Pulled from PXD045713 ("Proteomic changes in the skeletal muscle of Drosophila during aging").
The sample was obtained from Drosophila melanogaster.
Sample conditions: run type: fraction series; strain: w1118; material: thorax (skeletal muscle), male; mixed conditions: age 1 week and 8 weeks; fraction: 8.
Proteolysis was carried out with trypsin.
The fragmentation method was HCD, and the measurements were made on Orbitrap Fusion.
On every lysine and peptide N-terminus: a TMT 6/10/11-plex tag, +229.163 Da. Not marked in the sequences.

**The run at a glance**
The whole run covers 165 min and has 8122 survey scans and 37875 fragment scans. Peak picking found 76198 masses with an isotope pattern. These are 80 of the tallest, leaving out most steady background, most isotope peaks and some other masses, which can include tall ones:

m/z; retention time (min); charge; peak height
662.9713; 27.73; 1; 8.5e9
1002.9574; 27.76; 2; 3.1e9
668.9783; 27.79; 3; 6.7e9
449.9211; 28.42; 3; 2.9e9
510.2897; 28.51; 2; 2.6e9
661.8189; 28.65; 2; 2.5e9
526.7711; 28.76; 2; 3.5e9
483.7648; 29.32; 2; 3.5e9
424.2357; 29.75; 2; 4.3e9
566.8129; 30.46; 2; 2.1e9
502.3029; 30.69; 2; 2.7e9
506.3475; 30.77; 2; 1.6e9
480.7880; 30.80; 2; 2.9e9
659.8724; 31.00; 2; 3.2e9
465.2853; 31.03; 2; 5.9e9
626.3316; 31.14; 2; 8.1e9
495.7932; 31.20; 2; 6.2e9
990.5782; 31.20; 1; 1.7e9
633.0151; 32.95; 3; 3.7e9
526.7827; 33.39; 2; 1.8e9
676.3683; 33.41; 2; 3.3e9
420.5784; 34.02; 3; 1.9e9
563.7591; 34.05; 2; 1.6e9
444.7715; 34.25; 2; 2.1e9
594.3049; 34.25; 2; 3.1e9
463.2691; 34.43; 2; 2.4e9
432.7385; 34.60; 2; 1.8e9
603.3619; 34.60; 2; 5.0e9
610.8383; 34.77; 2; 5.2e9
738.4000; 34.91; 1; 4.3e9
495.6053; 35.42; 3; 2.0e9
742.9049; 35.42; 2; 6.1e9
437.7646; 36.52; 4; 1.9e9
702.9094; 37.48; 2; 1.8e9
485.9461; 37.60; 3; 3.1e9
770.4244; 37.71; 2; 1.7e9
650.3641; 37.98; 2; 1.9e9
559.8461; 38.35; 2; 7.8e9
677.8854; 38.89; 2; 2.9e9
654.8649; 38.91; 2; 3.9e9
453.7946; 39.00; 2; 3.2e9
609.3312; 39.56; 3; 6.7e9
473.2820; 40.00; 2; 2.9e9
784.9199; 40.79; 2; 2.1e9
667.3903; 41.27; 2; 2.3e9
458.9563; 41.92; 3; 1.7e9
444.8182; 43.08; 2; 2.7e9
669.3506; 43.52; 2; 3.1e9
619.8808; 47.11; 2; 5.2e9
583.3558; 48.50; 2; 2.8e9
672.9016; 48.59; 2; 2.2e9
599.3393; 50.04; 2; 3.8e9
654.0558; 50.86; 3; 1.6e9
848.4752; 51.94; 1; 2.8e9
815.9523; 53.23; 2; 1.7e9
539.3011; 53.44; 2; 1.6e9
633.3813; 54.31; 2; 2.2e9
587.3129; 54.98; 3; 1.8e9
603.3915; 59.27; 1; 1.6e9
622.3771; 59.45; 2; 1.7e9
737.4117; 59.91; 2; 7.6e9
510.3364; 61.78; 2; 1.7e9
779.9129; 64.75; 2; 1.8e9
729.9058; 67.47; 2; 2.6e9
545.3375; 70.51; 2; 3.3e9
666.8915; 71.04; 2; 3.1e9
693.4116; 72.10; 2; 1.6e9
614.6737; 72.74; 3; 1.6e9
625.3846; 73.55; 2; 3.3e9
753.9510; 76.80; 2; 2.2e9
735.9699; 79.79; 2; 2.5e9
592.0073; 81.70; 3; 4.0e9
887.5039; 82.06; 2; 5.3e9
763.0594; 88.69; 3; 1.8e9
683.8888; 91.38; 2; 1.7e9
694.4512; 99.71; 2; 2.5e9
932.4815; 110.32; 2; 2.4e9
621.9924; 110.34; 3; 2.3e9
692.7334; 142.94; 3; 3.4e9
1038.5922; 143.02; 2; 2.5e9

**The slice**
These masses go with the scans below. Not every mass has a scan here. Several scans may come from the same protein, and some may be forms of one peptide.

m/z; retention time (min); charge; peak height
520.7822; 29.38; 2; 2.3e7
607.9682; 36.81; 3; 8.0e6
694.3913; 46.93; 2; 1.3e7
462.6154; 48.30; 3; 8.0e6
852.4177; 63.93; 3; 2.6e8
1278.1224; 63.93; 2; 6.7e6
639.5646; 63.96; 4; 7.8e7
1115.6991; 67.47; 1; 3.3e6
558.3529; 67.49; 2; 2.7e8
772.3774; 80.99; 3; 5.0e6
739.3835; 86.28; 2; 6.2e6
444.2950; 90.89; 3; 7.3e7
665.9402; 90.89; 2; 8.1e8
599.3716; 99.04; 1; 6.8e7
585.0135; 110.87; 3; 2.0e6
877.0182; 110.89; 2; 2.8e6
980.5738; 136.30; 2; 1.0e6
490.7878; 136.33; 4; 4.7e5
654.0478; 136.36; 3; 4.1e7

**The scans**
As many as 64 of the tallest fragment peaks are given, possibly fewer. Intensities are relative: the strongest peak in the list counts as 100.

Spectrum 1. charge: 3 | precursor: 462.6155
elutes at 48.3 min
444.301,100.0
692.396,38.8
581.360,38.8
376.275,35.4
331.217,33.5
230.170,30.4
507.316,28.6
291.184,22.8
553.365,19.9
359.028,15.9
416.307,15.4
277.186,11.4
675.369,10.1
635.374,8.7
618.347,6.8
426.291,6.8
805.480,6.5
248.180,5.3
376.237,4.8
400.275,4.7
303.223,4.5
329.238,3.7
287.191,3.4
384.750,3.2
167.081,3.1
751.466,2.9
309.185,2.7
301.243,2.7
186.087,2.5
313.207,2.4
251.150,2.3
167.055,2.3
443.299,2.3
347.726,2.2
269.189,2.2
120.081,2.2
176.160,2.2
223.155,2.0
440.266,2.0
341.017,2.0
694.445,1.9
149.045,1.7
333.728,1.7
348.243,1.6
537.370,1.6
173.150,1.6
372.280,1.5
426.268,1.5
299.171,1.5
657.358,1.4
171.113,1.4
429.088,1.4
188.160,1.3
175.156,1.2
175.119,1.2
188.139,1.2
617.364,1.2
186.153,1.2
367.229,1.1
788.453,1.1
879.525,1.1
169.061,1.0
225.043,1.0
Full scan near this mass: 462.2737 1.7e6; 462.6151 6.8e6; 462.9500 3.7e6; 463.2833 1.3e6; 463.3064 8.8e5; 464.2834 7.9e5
Possible identities:
1. TLHLGQMK [99%]
Source protein: LD25519p (CG18259, A9UN96)
Annotation: 376.275 y1, 507.316 y2, 635.374 y3, 692.396 y4, 805.480 y5, 331.217 b1, 444.301 b2, 581.360 b3, 291.184 b3²⁺, 694.445 b4, 347.726 b4²⁺, 751.466 b5, 376.237 b5²⁺, 879.525 b6, 440.266 b6²⁺, 617.364 y3-H2O, 618.347 y3-NH3, 675.369 y4-NH3, 788.453 y5-NH3, 426.291 b2-H2O, 367.229 b5-H2O²⁺, 303.223 a1, 416.307 a2, 553.365 a3, 171.113 int LG, 186.087 int GQ, 223.155 int LH-CO, 251.150 int LH, 299.171 int LGQ, 230.170 whole tag

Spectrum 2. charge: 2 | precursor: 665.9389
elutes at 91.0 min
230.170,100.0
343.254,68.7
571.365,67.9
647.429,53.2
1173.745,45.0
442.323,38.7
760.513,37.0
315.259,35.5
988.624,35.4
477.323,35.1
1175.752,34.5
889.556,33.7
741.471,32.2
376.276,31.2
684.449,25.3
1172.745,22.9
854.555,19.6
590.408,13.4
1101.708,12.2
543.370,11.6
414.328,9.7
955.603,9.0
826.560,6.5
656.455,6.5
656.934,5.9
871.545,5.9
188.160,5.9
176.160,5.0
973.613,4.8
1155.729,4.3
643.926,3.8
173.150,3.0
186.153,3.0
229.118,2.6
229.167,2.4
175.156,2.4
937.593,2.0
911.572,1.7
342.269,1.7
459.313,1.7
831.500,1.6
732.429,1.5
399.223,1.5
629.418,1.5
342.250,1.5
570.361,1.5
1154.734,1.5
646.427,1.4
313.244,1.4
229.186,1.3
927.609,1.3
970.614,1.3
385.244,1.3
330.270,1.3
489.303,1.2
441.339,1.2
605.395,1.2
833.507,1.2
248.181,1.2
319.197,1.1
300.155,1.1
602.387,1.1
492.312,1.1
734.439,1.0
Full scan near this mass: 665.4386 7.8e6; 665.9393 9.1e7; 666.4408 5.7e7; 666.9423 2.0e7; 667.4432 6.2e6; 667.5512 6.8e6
Possible identities:
1. LVELGLTK [99%]
Source protein: IP10737p (BcDNA:GH10614, Q4V403)
Annotation: 376.276 y1, 477.323 y2, 590.408 y3, 647.429 y4, 760.513 y5, 889.556 y6, 988.624 y7, 343.254 b1, 442.323 b2, 571.365 b3, 684.449 b4, 741.471 b5, 854.555 b6, 955.603 b7, 459.313 y2-H2O, 629.418 y4-H2O, 871.545 y6-H2O, 970.614 y7-H2O, 937.593 b7-H2O, 315.259 a1, 414.328 a2, 543.370 a3, 656.455 a4, 826.560 a6, 927.609 a7, 656.934 p-H2O²⁺, 229.118 int VE, 300.155 int ELG, 385.244 int LGLT, 399.223 int VELG, 230.170 whole tag

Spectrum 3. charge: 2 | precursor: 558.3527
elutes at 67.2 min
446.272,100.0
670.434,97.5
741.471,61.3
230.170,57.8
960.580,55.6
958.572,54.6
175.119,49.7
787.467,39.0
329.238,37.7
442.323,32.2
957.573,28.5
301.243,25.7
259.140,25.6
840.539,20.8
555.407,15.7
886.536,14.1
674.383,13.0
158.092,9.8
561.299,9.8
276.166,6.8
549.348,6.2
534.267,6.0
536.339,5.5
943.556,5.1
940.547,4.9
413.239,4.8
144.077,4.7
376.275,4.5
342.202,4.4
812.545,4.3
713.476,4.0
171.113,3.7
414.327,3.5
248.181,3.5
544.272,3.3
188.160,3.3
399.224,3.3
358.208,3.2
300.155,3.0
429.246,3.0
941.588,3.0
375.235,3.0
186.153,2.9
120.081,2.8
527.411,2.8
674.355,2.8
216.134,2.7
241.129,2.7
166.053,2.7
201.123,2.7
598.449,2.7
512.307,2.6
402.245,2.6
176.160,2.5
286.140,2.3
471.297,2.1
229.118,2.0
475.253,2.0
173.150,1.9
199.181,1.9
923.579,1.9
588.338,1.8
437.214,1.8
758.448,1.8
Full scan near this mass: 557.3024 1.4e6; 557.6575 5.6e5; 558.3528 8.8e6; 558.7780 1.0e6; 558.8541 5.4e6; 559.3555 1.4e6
Possible identities:
1. VLIDAVTR [99%]
Source protein: GH26015p (Dmel\CG8888, Q7K3N4)
Annotation: 175.119 y1, 276.166 y2, 375.235 y3, 446.272 y4, 561.299 y5, 674.383 y6, 787.467 y7, 329.238 b1, 442.323 b2, 555.407 b3, 670.434 b4, 741.471 b5, 840.539 b6, 941.588 b7, 158.092 y1-NH3, 259.140 y2-NH3, 358.208 y3-NH3, 429.246 y4-NH3, 544.272 y5-NH3, 923.579 b7-H2O, 301.243 a1, 414.327 a2, 527.411 a3, 713.476 a5, 812.545 a6, 549.348 p-H2O²⁺, 171.113 int AV, 201.123 int VT, 229.118 int ID, 286.140 int DAV, 300.155 int IDA, 342.202 int LID, 399.224 int IDAV, 413.239 int LIDA, 230.170 whole tag

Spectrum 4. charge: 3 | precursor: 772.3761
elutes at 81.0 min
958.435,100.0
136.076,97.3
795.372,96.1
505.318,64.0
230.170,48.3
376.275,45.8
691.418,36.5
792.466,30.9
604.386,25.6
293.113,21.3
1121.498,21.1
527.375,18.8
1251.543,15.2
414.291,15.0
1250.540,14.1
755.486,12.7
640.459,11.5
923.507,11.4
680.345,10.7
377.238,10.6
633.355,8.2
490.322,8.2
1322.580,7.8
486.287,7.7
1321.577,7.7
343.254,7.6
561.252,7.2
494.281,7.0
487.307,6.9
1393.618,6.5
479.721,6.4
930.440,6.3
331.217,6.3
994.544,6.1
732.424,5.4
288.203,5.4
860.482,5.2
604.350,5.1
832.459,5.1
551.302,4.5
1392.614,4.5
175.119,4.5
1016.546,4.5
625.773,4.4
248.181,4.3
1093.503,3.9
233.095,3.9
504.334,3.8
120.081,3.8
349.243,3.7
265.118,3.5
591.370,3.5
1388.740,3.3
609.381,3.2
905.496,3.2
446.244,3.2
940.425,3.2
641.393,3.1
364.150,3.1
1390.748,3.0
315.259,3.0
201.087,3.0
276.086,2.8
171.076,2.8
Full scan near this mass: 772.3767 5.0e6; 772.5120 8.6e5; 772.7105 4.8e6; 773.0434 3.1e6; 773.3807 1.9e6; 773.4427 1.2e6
Possible identities:
1. TYGEDYYEAAMTSVEK [99%]
Source protein: GH26015p (Dmel\CG8888, Q7K3N4)
Annotation: 376.275 y1, 505.318 y2, 604.386 y3, 691.418 y4, 792.466 y5, 923.507 y6, 994.544 y7, 331.217 b1, 494.281 b2, 551.302 b3, 680.345 b4, 795.372 b5, 958.435 b6, 1121.498 b7, 1250.540 b8, 1321.577 b9, 1392.614 b10, 487.307 y2-H2O, 905.496 y6-H2O, 940.425 b6-H2O, 930.440 a6, 1093.503 a7, 201.087 int EA, 233.095 int MT, 265.118 int YE-CO, 293.113 int YE, 364.150 int YEA, 136.076 immonium Y, 230.170 whole tag, 1251.543 b8+i, 1322.580 b9+i, 1393.618 b10+i

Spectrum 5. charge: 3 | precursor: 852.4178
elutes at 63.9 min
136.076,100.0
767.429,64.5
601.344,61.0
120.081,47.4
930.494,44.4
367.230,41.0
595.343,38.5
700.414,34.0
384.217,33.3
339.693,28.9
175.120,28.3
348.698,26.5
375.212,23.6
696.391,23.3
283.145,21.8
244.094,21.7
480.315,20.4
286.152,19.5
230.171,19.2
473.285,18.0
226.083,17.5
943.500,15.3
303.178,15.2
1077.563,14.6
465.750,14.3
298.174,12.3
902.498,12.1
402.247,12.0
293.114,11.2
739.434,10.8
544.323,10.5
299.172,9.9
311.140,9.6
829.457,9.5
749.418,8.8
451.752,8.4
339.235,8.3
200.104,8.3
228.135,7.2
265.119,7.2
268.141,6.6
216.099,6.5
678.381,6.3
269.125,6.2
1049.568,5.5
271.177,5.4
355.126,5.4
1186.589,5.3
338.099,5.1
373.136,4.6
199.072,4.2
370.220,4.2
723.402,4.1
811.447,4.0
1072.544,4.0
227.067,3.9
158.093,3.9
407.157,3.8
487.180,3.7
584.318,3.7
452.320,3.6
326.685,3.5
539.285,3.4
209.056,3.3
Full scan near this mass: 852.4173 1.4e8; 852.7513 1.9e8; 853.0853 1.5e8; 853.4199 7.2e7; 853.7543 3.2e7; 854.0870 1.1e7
Possible identities:
1. HIDTAYFYENENEVGAAVQR [99%]
Source protein: IP10737p (BcDNA:GH10614, Q4V403)
Annotation: 175.120 y1, 303.178 y2, 402.247 y3, 473.285 y4, 544.323 y5, 601.344 y6, 700.414 y7, 829.457 y8, 943.500 y9, 1072.544 y10, 1186.589 y11, 367.230 b1, 480.315 b2, 595.343 b3, 298.174 b3²⁺, 696.391 b4, 348.698 b4²⁺, 767.429 b5, 384.217 b5²⁺, 930.494 b6, 465.750 b6²⁺, 1077.563 b7, 539.285 b7²⁺, 158.093 y1-NH3, 286.152 y2-NH3, 584.318 y6-NH3, 811.447 y8-H2O, 678.381 b4-H2O, 339.693 b4-H2O²⁺, 749.418 b5-H2O, 375.212 b5-H2O²⁺, 339.235 a1, 452.320 a2, 739.434 a5, 902.498 a6, 1049.568 a7, 200.104 int GAA, 216.099 int EN-CO, 226.083 int EN-H2O, 228.135 int VQ, 244.094 int EN, 265.119 int YE-CO, 283.145 int YF-CO, 293.114 int YE, 299.172 int AVQ, 311.140 int YF, 355.126 int ENE-H2O, 373.136 int ENE, 407.157 int YEN, 487.180 int ENEN, 120.081 immonium F, 136.076 immonium Y, 230.171 whole tag

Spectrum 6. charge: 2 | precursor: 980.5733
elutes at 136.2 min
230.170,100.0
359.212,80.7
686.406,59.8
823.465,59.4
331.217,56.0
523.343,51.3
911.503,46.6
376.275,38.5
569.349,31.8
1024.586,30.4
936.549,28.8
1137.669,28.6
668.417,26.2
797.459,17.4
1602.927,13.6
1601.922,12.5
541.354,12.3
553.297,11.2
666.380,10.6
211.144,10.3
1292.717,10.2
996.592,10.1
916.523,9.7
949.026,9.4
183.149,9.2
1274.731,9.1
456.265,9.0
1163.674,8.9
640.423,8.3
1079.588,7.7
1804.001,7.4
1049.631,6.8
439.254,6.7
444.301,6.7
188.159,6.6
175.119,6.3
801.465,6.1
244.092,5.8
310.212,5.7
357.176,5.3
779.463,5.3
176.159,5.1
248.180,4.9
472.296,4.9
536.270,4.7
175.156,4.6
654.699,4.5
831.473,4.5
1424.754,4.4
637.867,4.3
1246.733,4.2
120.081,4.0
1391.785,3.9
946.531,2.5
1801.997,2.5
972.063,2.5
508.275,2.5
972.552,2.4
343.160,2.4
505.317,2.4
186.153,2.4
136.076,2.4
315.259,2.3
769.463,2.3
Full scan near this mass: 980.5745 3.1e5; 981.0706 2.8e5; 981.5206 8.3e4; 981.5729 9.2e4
Possible identities:
1. EPLVENILHYFK [99%]
Source protein: NADH dehydrogenase [ubiquinone] 1 alpha subcomplex assembly factor 4 (NdufAF4, Q9VH39)
Annotation: 376.275 y1, 523.343 y2, 686.406 y3, 823.465 y4, 936.549 y5, 1049.631 y6, 1163.674 y7, 1292.717 y8, 1391.785 y9, 1601.922 y11, 801.465 y11²⁺, 359.212 b1, 456.265 b2, 569.349 b3, 668.417 b4, 797.459 b5, 911.503 b6, 1024.586 b7, 1137.669 b8, 1274.731 b9, 637.867 b9²⁺, 331.217 a1, 541.354 a3, 640.423 a4, 769.463 a5, 996.592 a7, 1246.733 a9, 972.063 p-NH3²⁺, 183.149 int PL-CO, 211.144 int PL, 244.092 int EN, 310.212 int PLV, 343.160 int VEN, 357.176 int ENI, 439.254 int PLVE, 553.297 int PLVEN, 666.380 int PLVENI, 120.081 immonium F, 136.076 immonium Y, 230.170 whole tag, 1602.927 y11+i

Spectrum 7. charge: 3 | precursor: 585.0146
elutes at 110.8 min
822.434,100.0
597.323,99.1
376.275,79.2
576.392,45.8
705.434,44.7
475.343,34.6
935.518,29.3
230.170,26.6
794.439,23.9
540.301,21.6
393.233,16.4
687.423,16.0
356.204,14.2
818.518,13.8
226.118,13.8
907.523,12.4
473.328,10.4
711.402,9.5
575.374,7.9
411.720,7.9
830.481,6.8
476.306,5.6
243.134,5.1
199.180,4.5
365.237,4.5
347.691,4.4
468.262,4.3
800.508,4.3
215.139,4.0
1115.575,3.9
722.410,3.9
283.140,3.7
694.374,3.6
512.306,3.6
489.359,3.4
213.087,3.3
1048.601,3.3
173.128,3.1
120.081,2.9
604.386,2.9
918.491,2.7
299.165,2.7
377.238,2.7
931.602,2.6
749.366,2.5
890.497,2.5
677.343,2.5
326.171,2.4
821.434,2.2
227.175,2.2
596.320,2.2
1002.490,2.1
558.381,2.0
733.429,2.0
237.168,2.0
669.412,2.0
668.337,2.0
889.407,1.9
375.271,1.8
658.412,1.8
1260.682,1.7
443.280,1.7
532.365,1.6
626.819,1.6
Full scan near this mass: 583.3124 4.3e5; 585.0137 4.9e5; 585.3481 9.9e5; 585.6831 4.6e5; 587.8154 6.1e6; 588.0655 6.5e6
Possible identities:
1. YFGPQLLETVK [99%]
Source protein: DNA-directed RNA polymerase II subunit RPB7 (Polr2G, Q9VFB5)
Annotation: 376.275 y1, 475.343 y2, 576.392 y3, 705.434 y4, 818.518 y5, 931.602 y6, 393.233 b1, 540.301 b2, 597.323 b3, 694.374 b4, 822.434 b5, 935.518 b6, 1048.601 b7, 558.381 y3-H2O, 687.423 y4-H2O, 800.508 y5-H2O, 918.491 b6-NH3, 1260.682 b9-H2O, 365.237 a1, 512.306 a2, 794.439 a5, 907.523 a6, 199.180 int LL-CO, 215.139 int LE-CO, 226.118 int PQ, 227.175 int LL, 243.134 int LE, 283.140 int GPQ, 120.081 immonium F, 230.170 whole tag

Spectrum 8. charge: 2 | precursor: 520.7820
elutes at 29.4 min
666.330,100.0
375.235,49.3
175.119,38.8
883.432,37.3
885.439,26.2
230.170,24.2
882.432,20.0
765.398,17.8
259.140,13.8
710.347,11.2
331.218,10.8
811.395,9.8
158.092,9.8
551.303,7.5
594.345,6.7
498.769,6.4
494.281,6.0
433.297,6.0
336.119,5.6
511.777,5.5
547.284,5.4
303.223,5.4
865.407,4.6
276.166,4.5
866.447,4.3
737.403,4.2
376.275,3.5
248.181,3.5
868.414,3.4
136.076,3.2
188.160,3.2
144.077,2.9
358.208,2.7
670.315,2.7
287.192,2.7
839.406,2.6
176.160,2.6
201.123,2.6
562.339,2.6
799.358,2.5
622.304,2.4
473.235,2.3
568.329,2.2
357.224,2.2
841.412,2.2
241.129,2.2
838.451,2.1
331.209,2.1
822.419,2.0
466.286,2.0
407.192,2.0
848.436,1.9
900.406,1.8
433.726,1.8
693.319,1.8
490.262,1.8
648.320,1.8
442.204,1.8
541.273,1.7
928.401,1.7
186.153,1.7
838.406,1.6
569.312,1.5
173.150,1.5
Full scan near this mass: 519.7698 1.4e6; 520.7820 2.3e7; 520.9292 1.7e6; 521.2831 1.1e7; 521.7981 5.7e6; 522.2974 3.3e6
Possible identities:
1. TYGDVTR [99%]
Source protein: Secretory 24AB, isoform A (Sec24AB, A1Z813)
Annotation: 175.119 y1, 276.166 y2, 375.235 y3, 490.262 y4, 547.284 y5, 710.347 y6, 331.218 b1, 494.281 b2, 551.303 b3, 666.330 b4, 765.398 b5, 866.447 b6, 158.092 y1-NH3, 259.140 y2-NH3, 357.224 y3-H2O, 358.208 y3-NH3, 473.235 y4-NH3, 693.319 y6-NH3, 648.320 b4-H2O, 848.436 b6-H2O, 303.223 a1, 466.286 a2, 737.403 a5, 838.451 a6, 511.777 p-H2O²⁺, 201.123 int VT, 336.119 int YGD, 136.076 immonium Y, 230.170 whole tag

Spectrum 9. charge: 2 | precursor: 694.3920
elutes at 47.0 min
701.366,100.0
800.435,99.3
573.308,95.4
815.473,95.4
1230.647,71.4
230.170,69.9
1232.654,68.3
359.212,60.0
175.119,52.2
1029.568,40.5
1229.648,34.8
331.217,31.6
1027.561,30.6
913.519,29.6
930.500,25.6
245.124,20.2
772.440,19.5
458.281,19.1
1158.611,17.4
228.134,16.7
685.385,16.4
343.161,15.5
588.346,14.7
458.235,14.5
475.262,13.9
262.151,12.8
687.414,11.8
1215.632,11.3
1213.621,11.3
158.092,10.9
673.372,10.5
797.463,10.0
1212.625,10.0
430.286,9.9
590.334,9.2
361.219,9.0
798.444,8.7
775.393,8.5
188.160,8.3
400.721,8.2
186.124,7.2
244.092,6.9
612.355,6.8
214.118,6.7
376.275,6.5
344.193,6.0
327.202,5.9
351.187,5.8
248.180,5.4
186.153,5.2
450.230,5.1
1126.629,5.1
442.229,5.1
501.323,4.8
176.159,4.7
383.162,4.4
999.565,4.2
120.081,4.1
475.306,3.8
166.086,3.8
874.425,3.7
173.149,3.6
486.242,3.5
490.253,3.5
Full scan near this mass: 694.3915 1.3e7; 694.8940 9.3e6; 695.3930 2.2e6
Possible identities:
1. EVDQVINVSR [99%]
Source protein: E3 ubiquitin-protein transferase MAEA (Kaz, Q8MSB1)
Annotation: 175.119 y1, 262.151 y2, 361.219 y3, 475.262 y4, 588.346 y5, 687.414 y6, 815.473 y7, 930.500 y8, 1029.568 y9, 359.212 b1, 458.281 b2, 573.308 b3, 701.366 b4, 800.435 b5, 913.519 b6, 1027.561 b7, 1126.629 b8, 158.092 y1-NH3, 245.124 y2-NH3, 344.193 y3-NH3, 458.235 y4-NH3, 797.463 y7-H2O, 798.444 y7-NH3, 331.217 a1, 430.286 a2, 673.372 a4, 772.440 a5, 999.565 a7, 685.385 p-H2O²⁺, 186.124 int NV-CO, 214.118 int NV, 228.134 int QV, 244.092 int DQ, 327.202 int VIN, 343.161 int VDQ, 442.229 int VDQV, 230.170 whole tag

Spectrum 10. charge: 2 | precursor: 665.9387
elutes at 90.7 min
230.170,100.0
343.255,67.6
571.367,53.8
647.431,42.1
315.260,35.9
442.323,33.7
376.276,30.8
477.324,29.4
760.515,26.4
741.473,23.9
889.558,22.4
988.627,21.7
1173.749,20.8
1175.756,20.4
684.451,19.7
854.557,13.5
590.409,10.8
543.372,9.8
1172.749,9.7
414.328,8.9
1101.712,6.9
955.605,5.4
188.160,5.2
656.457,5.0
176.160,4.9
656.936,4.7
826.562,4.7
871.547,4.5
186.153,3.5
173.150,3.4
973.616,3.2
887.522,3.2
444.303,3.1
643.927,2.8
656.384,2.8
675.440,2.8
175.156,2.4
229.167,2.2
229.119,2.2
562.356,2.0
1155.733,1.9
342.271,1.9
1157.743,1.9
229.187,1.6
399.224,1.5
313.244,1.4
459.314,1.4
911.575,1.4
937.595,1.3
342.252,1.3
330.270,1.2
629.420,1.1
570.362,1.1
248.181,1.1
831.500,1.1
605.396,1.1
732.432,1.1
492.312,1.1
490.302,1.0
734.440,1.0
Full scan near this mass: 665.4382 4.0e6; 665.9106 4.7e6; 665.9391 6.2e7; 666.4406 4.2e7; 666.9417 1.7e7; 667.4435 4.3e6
The same precursor as scan 2 and at about the same time. The peaks in common include that scan's b7, y1, y2, y3, y4, y5, y6 and y7.
Possible identities:
1. LVELGLTK [99%]
Source protein: IP10737p (BcDNA:GH10614, Q4V403)
Annotation: 376.276 y1, 477.324 y2, 590.409 y3, 647.431 y4, 760.515 y5, 889.558 y6, 988.627 y7, 343.255 b1, 442.323 b2, 571.367 b3, 684.451 b4, 741.473 b5, 854.557 b6, 955.605 b7, 459.314 y2-H2O, 629.420 y4-H2O, 871.547 y6-H2O, 937.595 b7-H2O, 315.260 a1, 414.328 a2, 543.372 a3, 656.457 a4, 826.562 a6, 656.936 p-H2O²⁺, 229.119 int VE, 399.224 int VELG, 230.170 whole tag

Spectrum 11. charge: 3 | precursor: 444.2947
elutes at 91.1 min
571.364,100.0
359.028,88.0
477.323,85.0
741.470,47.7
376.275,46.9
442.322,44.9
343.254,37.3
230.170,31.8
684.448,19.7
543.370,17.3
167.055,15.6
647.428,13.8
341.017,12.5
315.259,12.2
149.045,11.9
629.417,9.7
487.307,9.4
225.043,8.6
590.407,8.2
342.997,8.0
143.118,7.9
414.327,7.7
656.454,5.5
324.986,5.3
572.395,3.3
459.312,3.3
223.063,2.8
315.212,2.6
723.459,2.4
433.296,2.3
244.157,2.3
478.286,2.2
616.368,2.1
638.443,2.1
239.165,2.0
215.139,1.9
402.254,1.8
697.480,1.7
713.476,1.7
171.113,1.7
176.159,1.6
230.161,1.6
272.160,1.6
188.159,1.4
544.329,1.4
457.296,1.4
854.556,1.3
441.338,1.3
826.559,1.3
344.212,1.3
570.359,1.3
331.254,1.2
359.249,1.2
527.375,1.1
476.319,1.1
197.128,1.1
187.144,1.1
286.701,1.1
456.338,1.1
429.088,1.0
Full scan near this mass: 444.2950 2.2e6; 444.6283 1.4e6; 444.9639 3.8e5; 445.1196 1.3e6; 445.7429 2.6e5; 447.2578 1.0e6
The same neutral mass as scan 10, in a different charge state and at about the same time. Recurring here: scan 10's b3, b4, b5, b6, y1, y2, y3 and y4.
Possible identities:
1. LVELGLTK [99%]
Source protein: IP10737p (BcDNA:GH10614, Q4V403)
Annotation: 376.275 y1, 477.323 y2, 239.165 y2²⁺, 590.407 y3, 647.428 y4, 343.254 b1, 442.322 b2, 571.364 b3, 684.448 b4, 741.470 b5, 854.556 b6, 359.249 y1-NH3, 459.312 y2-H2O, 230.161 y2-H2O²⁺, 572.395 y3-H2O, 286.701 y3-H2O²⁺, 629.417 y4-H2O, 315.212 y4-H2O²⁺, 723.459 b5-H2O, 315.259 a1, 414.327 a2, 543.370 a3, 656.454 a4, 713.476 a5, 826.559 a6, 143.118 int LG-CO, 171.113 int LG, 187.144 int LT-CO, 197.128 int LT-H2O, 215.139 int LT, 272.160 int GLT, 230.170 whole tag

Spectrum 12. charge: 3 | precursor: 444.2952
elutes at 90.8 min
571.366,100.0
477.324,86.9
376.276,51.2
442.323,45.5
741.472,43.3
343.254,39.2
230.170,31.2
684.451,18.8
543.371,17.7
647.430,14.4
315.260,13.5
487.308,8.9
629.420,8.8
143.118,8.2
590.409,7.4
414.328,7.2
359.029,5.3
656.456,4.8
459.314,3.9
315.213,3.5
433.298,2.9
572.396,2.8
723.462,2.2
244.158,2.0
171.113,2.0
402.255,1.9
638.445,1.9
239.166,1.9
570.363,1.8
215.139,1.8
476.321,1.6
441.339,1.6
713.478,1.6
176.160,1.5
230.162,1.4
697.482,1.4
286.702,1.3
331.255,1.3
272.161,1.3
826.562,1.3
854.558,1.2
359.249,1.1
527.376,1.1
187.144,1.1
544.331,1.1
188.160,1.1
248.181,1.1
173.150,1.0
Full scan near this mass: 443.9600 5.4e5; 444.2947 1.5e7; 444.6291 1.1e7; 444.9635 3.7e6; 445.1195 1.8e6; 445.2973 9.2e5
Same neutral mass as scan 2, in a different charge state and at about the same time. Recurring here: that scan's b3, b4, b5, b6, y1, y2, y3 and y4.
Possible identities:
1. LVELGLTK [99%]
Source protein: IP10737p (BcDNA:GH10614, Q4V403)
Annotation: 376.276 y1, 477.324 y2, 239.166 y2²⁺, 590.409 y3, 647.430 y4, 343.254 b1, 442.323 b2, 571.366 b3, 684.451 b4, 741.472 b5, 854.558 b6, 359.249 y1-NH3, 459.314 y2-H2O, 230.162 y2-H2O²⁺, 572.396 y3-H2O, 286.702 y3-H2O²⁺, 629.420 y4-H2O, 315.213 y4-H2O²⁺, 723.462 b5-H2O, 315.260 a1, 414.328 a2, 543.371 a3, 656.456 a4, 713.478 a5, 826.562 a6, 143.118 int LG-CO, 171.113 int LG, 187.144 int LT-CO, 215.139 int LT, 272.161 int GLT, 230.170 whole tag

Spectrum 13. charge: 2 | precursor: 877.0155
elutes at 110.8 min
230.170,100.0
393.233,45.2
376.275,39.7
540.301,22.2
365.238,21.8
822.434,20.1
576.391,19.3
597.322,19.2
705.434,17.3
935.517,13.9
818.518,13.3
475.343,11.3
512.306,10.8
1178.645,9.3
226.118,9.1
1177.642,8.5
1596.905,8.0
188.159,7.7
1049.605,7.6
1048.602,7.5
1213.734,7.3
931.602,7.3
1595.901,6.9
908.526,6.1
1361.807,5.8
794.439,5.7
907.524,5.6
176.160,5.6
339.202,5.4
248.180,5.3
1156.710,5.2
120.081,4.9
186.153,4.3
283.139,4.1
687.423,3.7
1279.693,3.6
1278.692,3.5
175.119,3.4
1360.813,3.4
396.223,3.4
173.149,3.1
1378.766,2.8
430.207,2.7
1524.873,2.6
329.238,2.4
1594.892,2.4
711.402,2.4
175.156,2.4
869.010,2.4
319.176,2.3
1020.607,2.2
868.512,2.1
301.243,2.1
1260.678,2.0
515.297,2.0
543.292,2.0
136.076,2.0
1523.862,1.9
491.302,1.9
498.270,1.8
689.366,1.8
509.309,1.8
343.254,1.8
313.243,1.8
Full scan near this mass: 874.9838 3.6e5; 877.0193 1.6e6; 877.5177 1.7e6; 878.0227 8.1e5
The same neutral mass as scan 7, at another charge and at about the same time. Shared peaks include scan 7's b6, b7, y1, y2, y3, y4, y5 and y6.
Possible identities:
1. YFGPQLLETVK [99%]
Source protein: DNA-directed RNA polymerase II subunit RPB7 (Polr2G, Q9VFB5)
Annotation: 376.275 y1, 475.343 y2, 576.391 y3, 705.434 y4, 818.518 y5, 931.602 y6, 1156.710 y8, 1213.734 y9, 1360.813 y10, 393.233 b1, 540.301 b2, 597.322 b3, 822.434 b5, 935.517 b6, 1048.602 b7, 1177.642 b8, 1278.692 b9, 687.423 y4-H2O, 1260.678 b9-H2O, 365.238 a1, 512.306 a2, 794.439 a5, 907.524 a6, 1020.607 a7, 868.512 p-NH3²⁺, 226.118 int PQ, 283.139 int GPQ, 339.202 int PQL, 396.223 int GPQL, 430.207 int FGPQ, 120.081 immonium F, 136.076 immonium Y, 230.170 whole tag, 869.010 p-NH3²⁺+i, 908.526 a6+i, 1049.605 b7+i, 1178.645 b8+i, 1279.693 b9+i

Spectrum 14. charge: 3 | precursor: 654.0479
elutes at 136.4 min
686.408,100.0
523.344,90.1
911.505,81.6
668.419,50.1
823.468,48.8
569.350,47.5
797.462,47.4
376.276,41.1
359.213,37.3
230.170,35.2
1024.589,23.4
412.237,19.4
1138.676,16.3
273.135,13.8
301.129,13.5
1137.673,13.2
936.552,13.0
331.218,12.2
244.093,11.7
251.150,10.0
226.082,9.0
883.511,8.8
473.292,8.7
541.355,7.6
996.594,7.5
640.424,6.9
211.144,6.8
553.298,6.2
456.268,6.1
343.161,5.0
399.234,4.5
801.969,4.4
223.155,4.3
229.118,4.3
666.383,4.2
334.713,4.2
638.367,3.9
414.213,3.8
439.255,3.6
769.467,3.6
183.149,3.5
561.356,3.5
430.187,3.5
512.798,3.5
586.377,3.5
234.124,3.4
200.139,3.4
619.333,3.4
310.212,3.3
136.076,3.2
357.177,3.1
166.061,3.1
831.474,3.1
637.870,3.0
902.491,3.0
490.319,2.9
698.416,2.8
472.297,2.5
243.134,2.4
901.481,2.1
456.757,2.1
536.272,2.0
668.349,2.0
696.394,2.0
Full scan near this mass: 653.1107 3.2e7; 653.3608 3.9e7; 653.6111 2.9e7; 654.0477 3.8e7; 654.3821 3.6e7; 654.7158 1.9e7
The same neutral mass as scan 6, at another charge and at about the same time. Shared peaks include scan 6's b7, b8, b9²⁺, y1, y2, y3, y4 and y5.
Possible identities:
1. EPLVENILHYFK [99%]
Source protein: NADH dehydrogenase [ubiquinone] 1 alpha subcomplex assembly factor 4 (NdufAF4, Q9VH39)
Annotation: 376.276 y1, 523.344 y2, 686.408 y3, 823.468 y4, 412.237 y4²⁺, 936.552 y5, 696.394 y9²⁺, 359.213 b1, 456.268 b2, 569.350 b3, 668.419 b4, 797.462 b5, 911.505 b6, 1024.589 b7, 1137.673 b8, 637.870 b9²⁺, 331.218 a1, 541.355 a3, 640.424 a4, 769.467 a5, 883.511 a6, 996.594 a7, 183.149 int PL-CO, 211.144 int PL, 223.155 int LH-CO, 226.082 int EN-H2O, 229.118 int VE, 244.093 int EN, 251.150 int LH, 273.135 int HY-CO, 301.129 int HY, 310.212 int PLV, 343.161 int VEN, 357.177 int ENI, 414.213 int LHY, 439.255 int PLVE, 553.298 int PLVEN, 666.383 int PLVENI, 136.076 immonium Y, 230.170 whole tag, 638.367 b9²⁺+i, 1138.676 b8+i

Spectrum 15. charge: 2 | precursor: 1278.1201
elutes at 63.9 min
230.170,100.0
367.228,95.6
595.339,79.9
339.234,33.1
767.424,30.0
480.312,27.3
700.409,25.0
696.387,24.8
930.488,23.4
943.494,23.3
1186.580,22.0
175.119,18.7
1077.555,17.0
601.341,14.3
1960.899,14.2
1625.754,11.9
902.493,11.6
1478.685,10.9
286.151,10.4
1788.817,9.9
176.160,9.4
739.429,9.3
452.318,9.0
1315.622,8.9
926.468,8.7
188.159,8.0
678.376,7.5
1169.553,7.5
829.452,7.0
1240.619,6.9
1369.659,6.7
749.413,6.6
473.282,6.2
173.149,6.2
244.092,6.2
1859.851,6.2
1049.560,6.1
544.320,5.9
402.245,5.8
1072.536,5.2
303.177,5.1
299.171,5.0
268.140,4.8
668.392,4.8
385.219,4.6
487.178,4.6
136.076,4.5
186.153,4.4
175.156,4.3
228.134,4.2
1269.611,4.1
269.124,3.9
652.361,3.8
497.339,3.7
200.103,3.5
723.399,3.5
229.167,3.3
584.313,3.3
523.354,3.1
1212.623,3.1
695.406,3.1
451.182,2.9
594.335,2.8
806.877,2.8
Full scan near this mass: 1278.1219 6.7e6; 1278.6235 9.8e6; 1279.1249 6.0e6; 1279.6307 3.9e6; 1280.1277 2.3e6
Same neutral mass as scan 5, at another charge and at about the same time. The peaks in common include scan 5's y4, y5, y6, y7, y8, y9, y10 and y11.
Possible identities:
1. HIDTAYFYENENEVGAAVQR [99%]
Source protein: IP10737p (BcDNA:GH10614, Q4V403)
Annotation: 175.119 y1, 303.177 y2, 402.245 y3, 473.282 y4, 544.320 y5, 601.341 y6, 700.409 y7, 829.452 y8, 943.494 y9, 1072.536 y10, 1186.580 y11, 1315.622 y12, 1478.685 y13, 1625.754 y14, 1788.817 y15, 1859.851 y16, 1960.899 y17, 367.228 b1, 480.312 b2, 595.339 b3, 696.387 b4, 767.424 b5, 930.488 b6, 1077.555 b7, 1240.619 b8, 1369.659 b9, 806.877 b11²⁺, 286.151 y2-NH3, 385.219 y3-NH3, 584.313 y6-NH3, 926.468 y9-NH3, 1169.553 y11-NH3, 678.376 b4-H2O, 749.413 b5-H2O, 339.234 a1, 452.318 a2, 668.392 a4, 739.429 a5, 902.493 a6, 1049.560 a7, 1212.623 a8, 1269.611 p-NH3²⁺, 200.103 int GAA, 228.134 int VQ, 244.092 int EN, 299.171 int AVQ, 451.182 int DTAY, 487.178 int ENEN, 136.076 immonium Y, 230.170 whole tag

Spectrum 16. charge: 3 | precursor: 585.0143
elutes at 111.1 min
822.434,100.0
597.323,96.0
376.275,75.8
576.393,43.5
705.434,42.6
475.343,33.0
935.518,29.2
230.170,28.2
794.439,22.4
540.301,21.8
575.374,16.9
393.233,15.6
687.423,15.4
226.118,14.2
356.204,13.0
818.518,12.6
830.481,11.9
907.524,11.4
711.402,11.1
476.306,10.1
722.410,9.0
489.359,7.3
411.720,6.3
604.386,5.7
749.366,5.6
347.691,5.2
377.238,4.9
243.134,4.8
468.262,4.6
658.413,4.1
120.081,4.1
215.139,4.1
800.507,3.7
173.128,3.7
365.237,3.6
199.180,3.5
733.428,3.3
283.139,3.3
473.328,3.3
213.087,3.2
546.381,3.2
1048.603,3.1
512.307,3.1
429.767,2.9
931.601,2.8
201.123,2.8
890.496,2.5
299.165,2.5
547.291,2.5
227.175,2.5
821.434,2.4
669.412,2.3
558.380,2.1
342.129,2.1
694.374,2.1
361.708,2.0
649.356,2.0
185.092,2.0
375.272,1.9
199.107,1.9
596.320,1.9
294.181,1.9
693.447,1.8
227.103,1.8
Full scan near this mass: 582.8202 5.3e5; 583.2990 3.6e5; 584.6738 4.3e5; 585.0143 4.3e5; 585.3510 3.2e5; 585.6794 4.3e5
Same precursor as scan 7 and at about the same time. The peaks in common include that scan's b6, b7, y1, y2, y3, y4, y5 and y6.
Possible identities:
1. YFGPQLLETVK [99%]
Source protein: DNA-directed RNA polymerase II subunit RPB7 (Polr2G, Q9VFB5)
Annotation: 376.275 y1, 475.343 y2, 576.393 y3, 705.434 y4, 818.518 y5, 931.601 y6, 393.233 b1, 540.301 b2, 597.323 b3, 694.374 b4, 822.434 b5, 935.518 b6, 1048.603 b7, 558.380 y3-H2O, 687.423 y4-H2O, 800.507 y5-H2O, 365.237 a1, 512.307 a2, 794.439 a5, 907.524 a6, 173.128 int TV-CO, 199.180 int LL-CO, 201.123 int TV, 215.139 int LE-CO, 226.118 int PQ, 227.175 int LL, 243.134 int LE, 283.139 int GPQ, 120.081 immonium F, 230.170 whole tag

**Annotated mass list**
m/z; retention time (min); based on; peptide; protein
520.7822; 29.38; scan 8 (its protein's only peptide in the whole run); TYGDVTR; Sec24AB (rests on one peptide)
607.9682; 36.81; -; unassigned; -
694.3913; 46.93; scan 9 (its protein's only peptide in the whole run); EVDQVINVSR; Kaz (rests on one peptide)
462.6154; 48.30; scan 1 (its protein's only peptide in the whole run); TLHLGQMK; LD25519p (A9UN96) (rests on one peptide)
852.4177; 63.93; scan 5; HIDTAYFYENENEVGAAVQR; IP10737p (Q4V403)
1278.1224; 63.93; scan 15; HIDTAYFYENENEVGAAVQR; IP10737p (Q4V403)
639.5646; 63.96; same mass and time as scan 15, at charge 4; HIDTAYFYENENEVGAAVQR; IP10737p (Q4V403)
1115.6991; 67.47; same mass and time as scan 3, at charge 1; VLIDAVTR; GH26015p (Q7K3N4)
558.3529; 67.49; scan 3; VLIDAVTR; GH26015p (Q7K3N4)
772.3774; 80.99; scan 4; TYGEDYYEAAMTSVEK; GH26015p (Q7K3N4)
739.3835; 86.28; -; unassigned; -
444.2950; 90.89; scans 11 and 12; LVELGLTK; IP10737p (Q4V403)
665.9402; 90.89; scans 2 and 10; LVELGLTK; IP10737p (Q4V403)
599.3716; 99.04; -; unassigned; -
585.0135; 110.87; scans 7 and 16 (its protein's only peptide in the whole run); YFGPQLLETVK; Polr2G (rests on one peptide)
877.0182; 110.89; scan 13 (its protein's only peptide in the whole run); YFGPQLLETVK; Polr2G (rests on one peptide)
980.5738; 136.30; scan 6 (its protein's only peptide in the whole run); EPLVENILHYFK; NdufAF4 (rests on one peptide)
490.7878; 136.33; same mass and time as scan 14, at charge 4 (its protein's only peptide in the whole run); EPLVENILHYFK; NdufAF4 (rests on one peptide)
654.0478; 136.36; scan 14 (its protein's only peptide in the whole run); EPLVENILHYFK; NdufAF4 (rests on one peptide)

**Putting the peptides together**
- Scans 2, 5, 10, 11, 12 and 15: 2 peptides of IP10737p (BcDNA:GH10614, Q4V403). These scans cover residues 48-67 and 156-163 of its 319 residues.
- Scans 3 and 4: 2 peptides of GH26015p (Dmel\CG8888, Q7K3N4). These scans cover residues 311-326 and 340-347 of its 388 residues.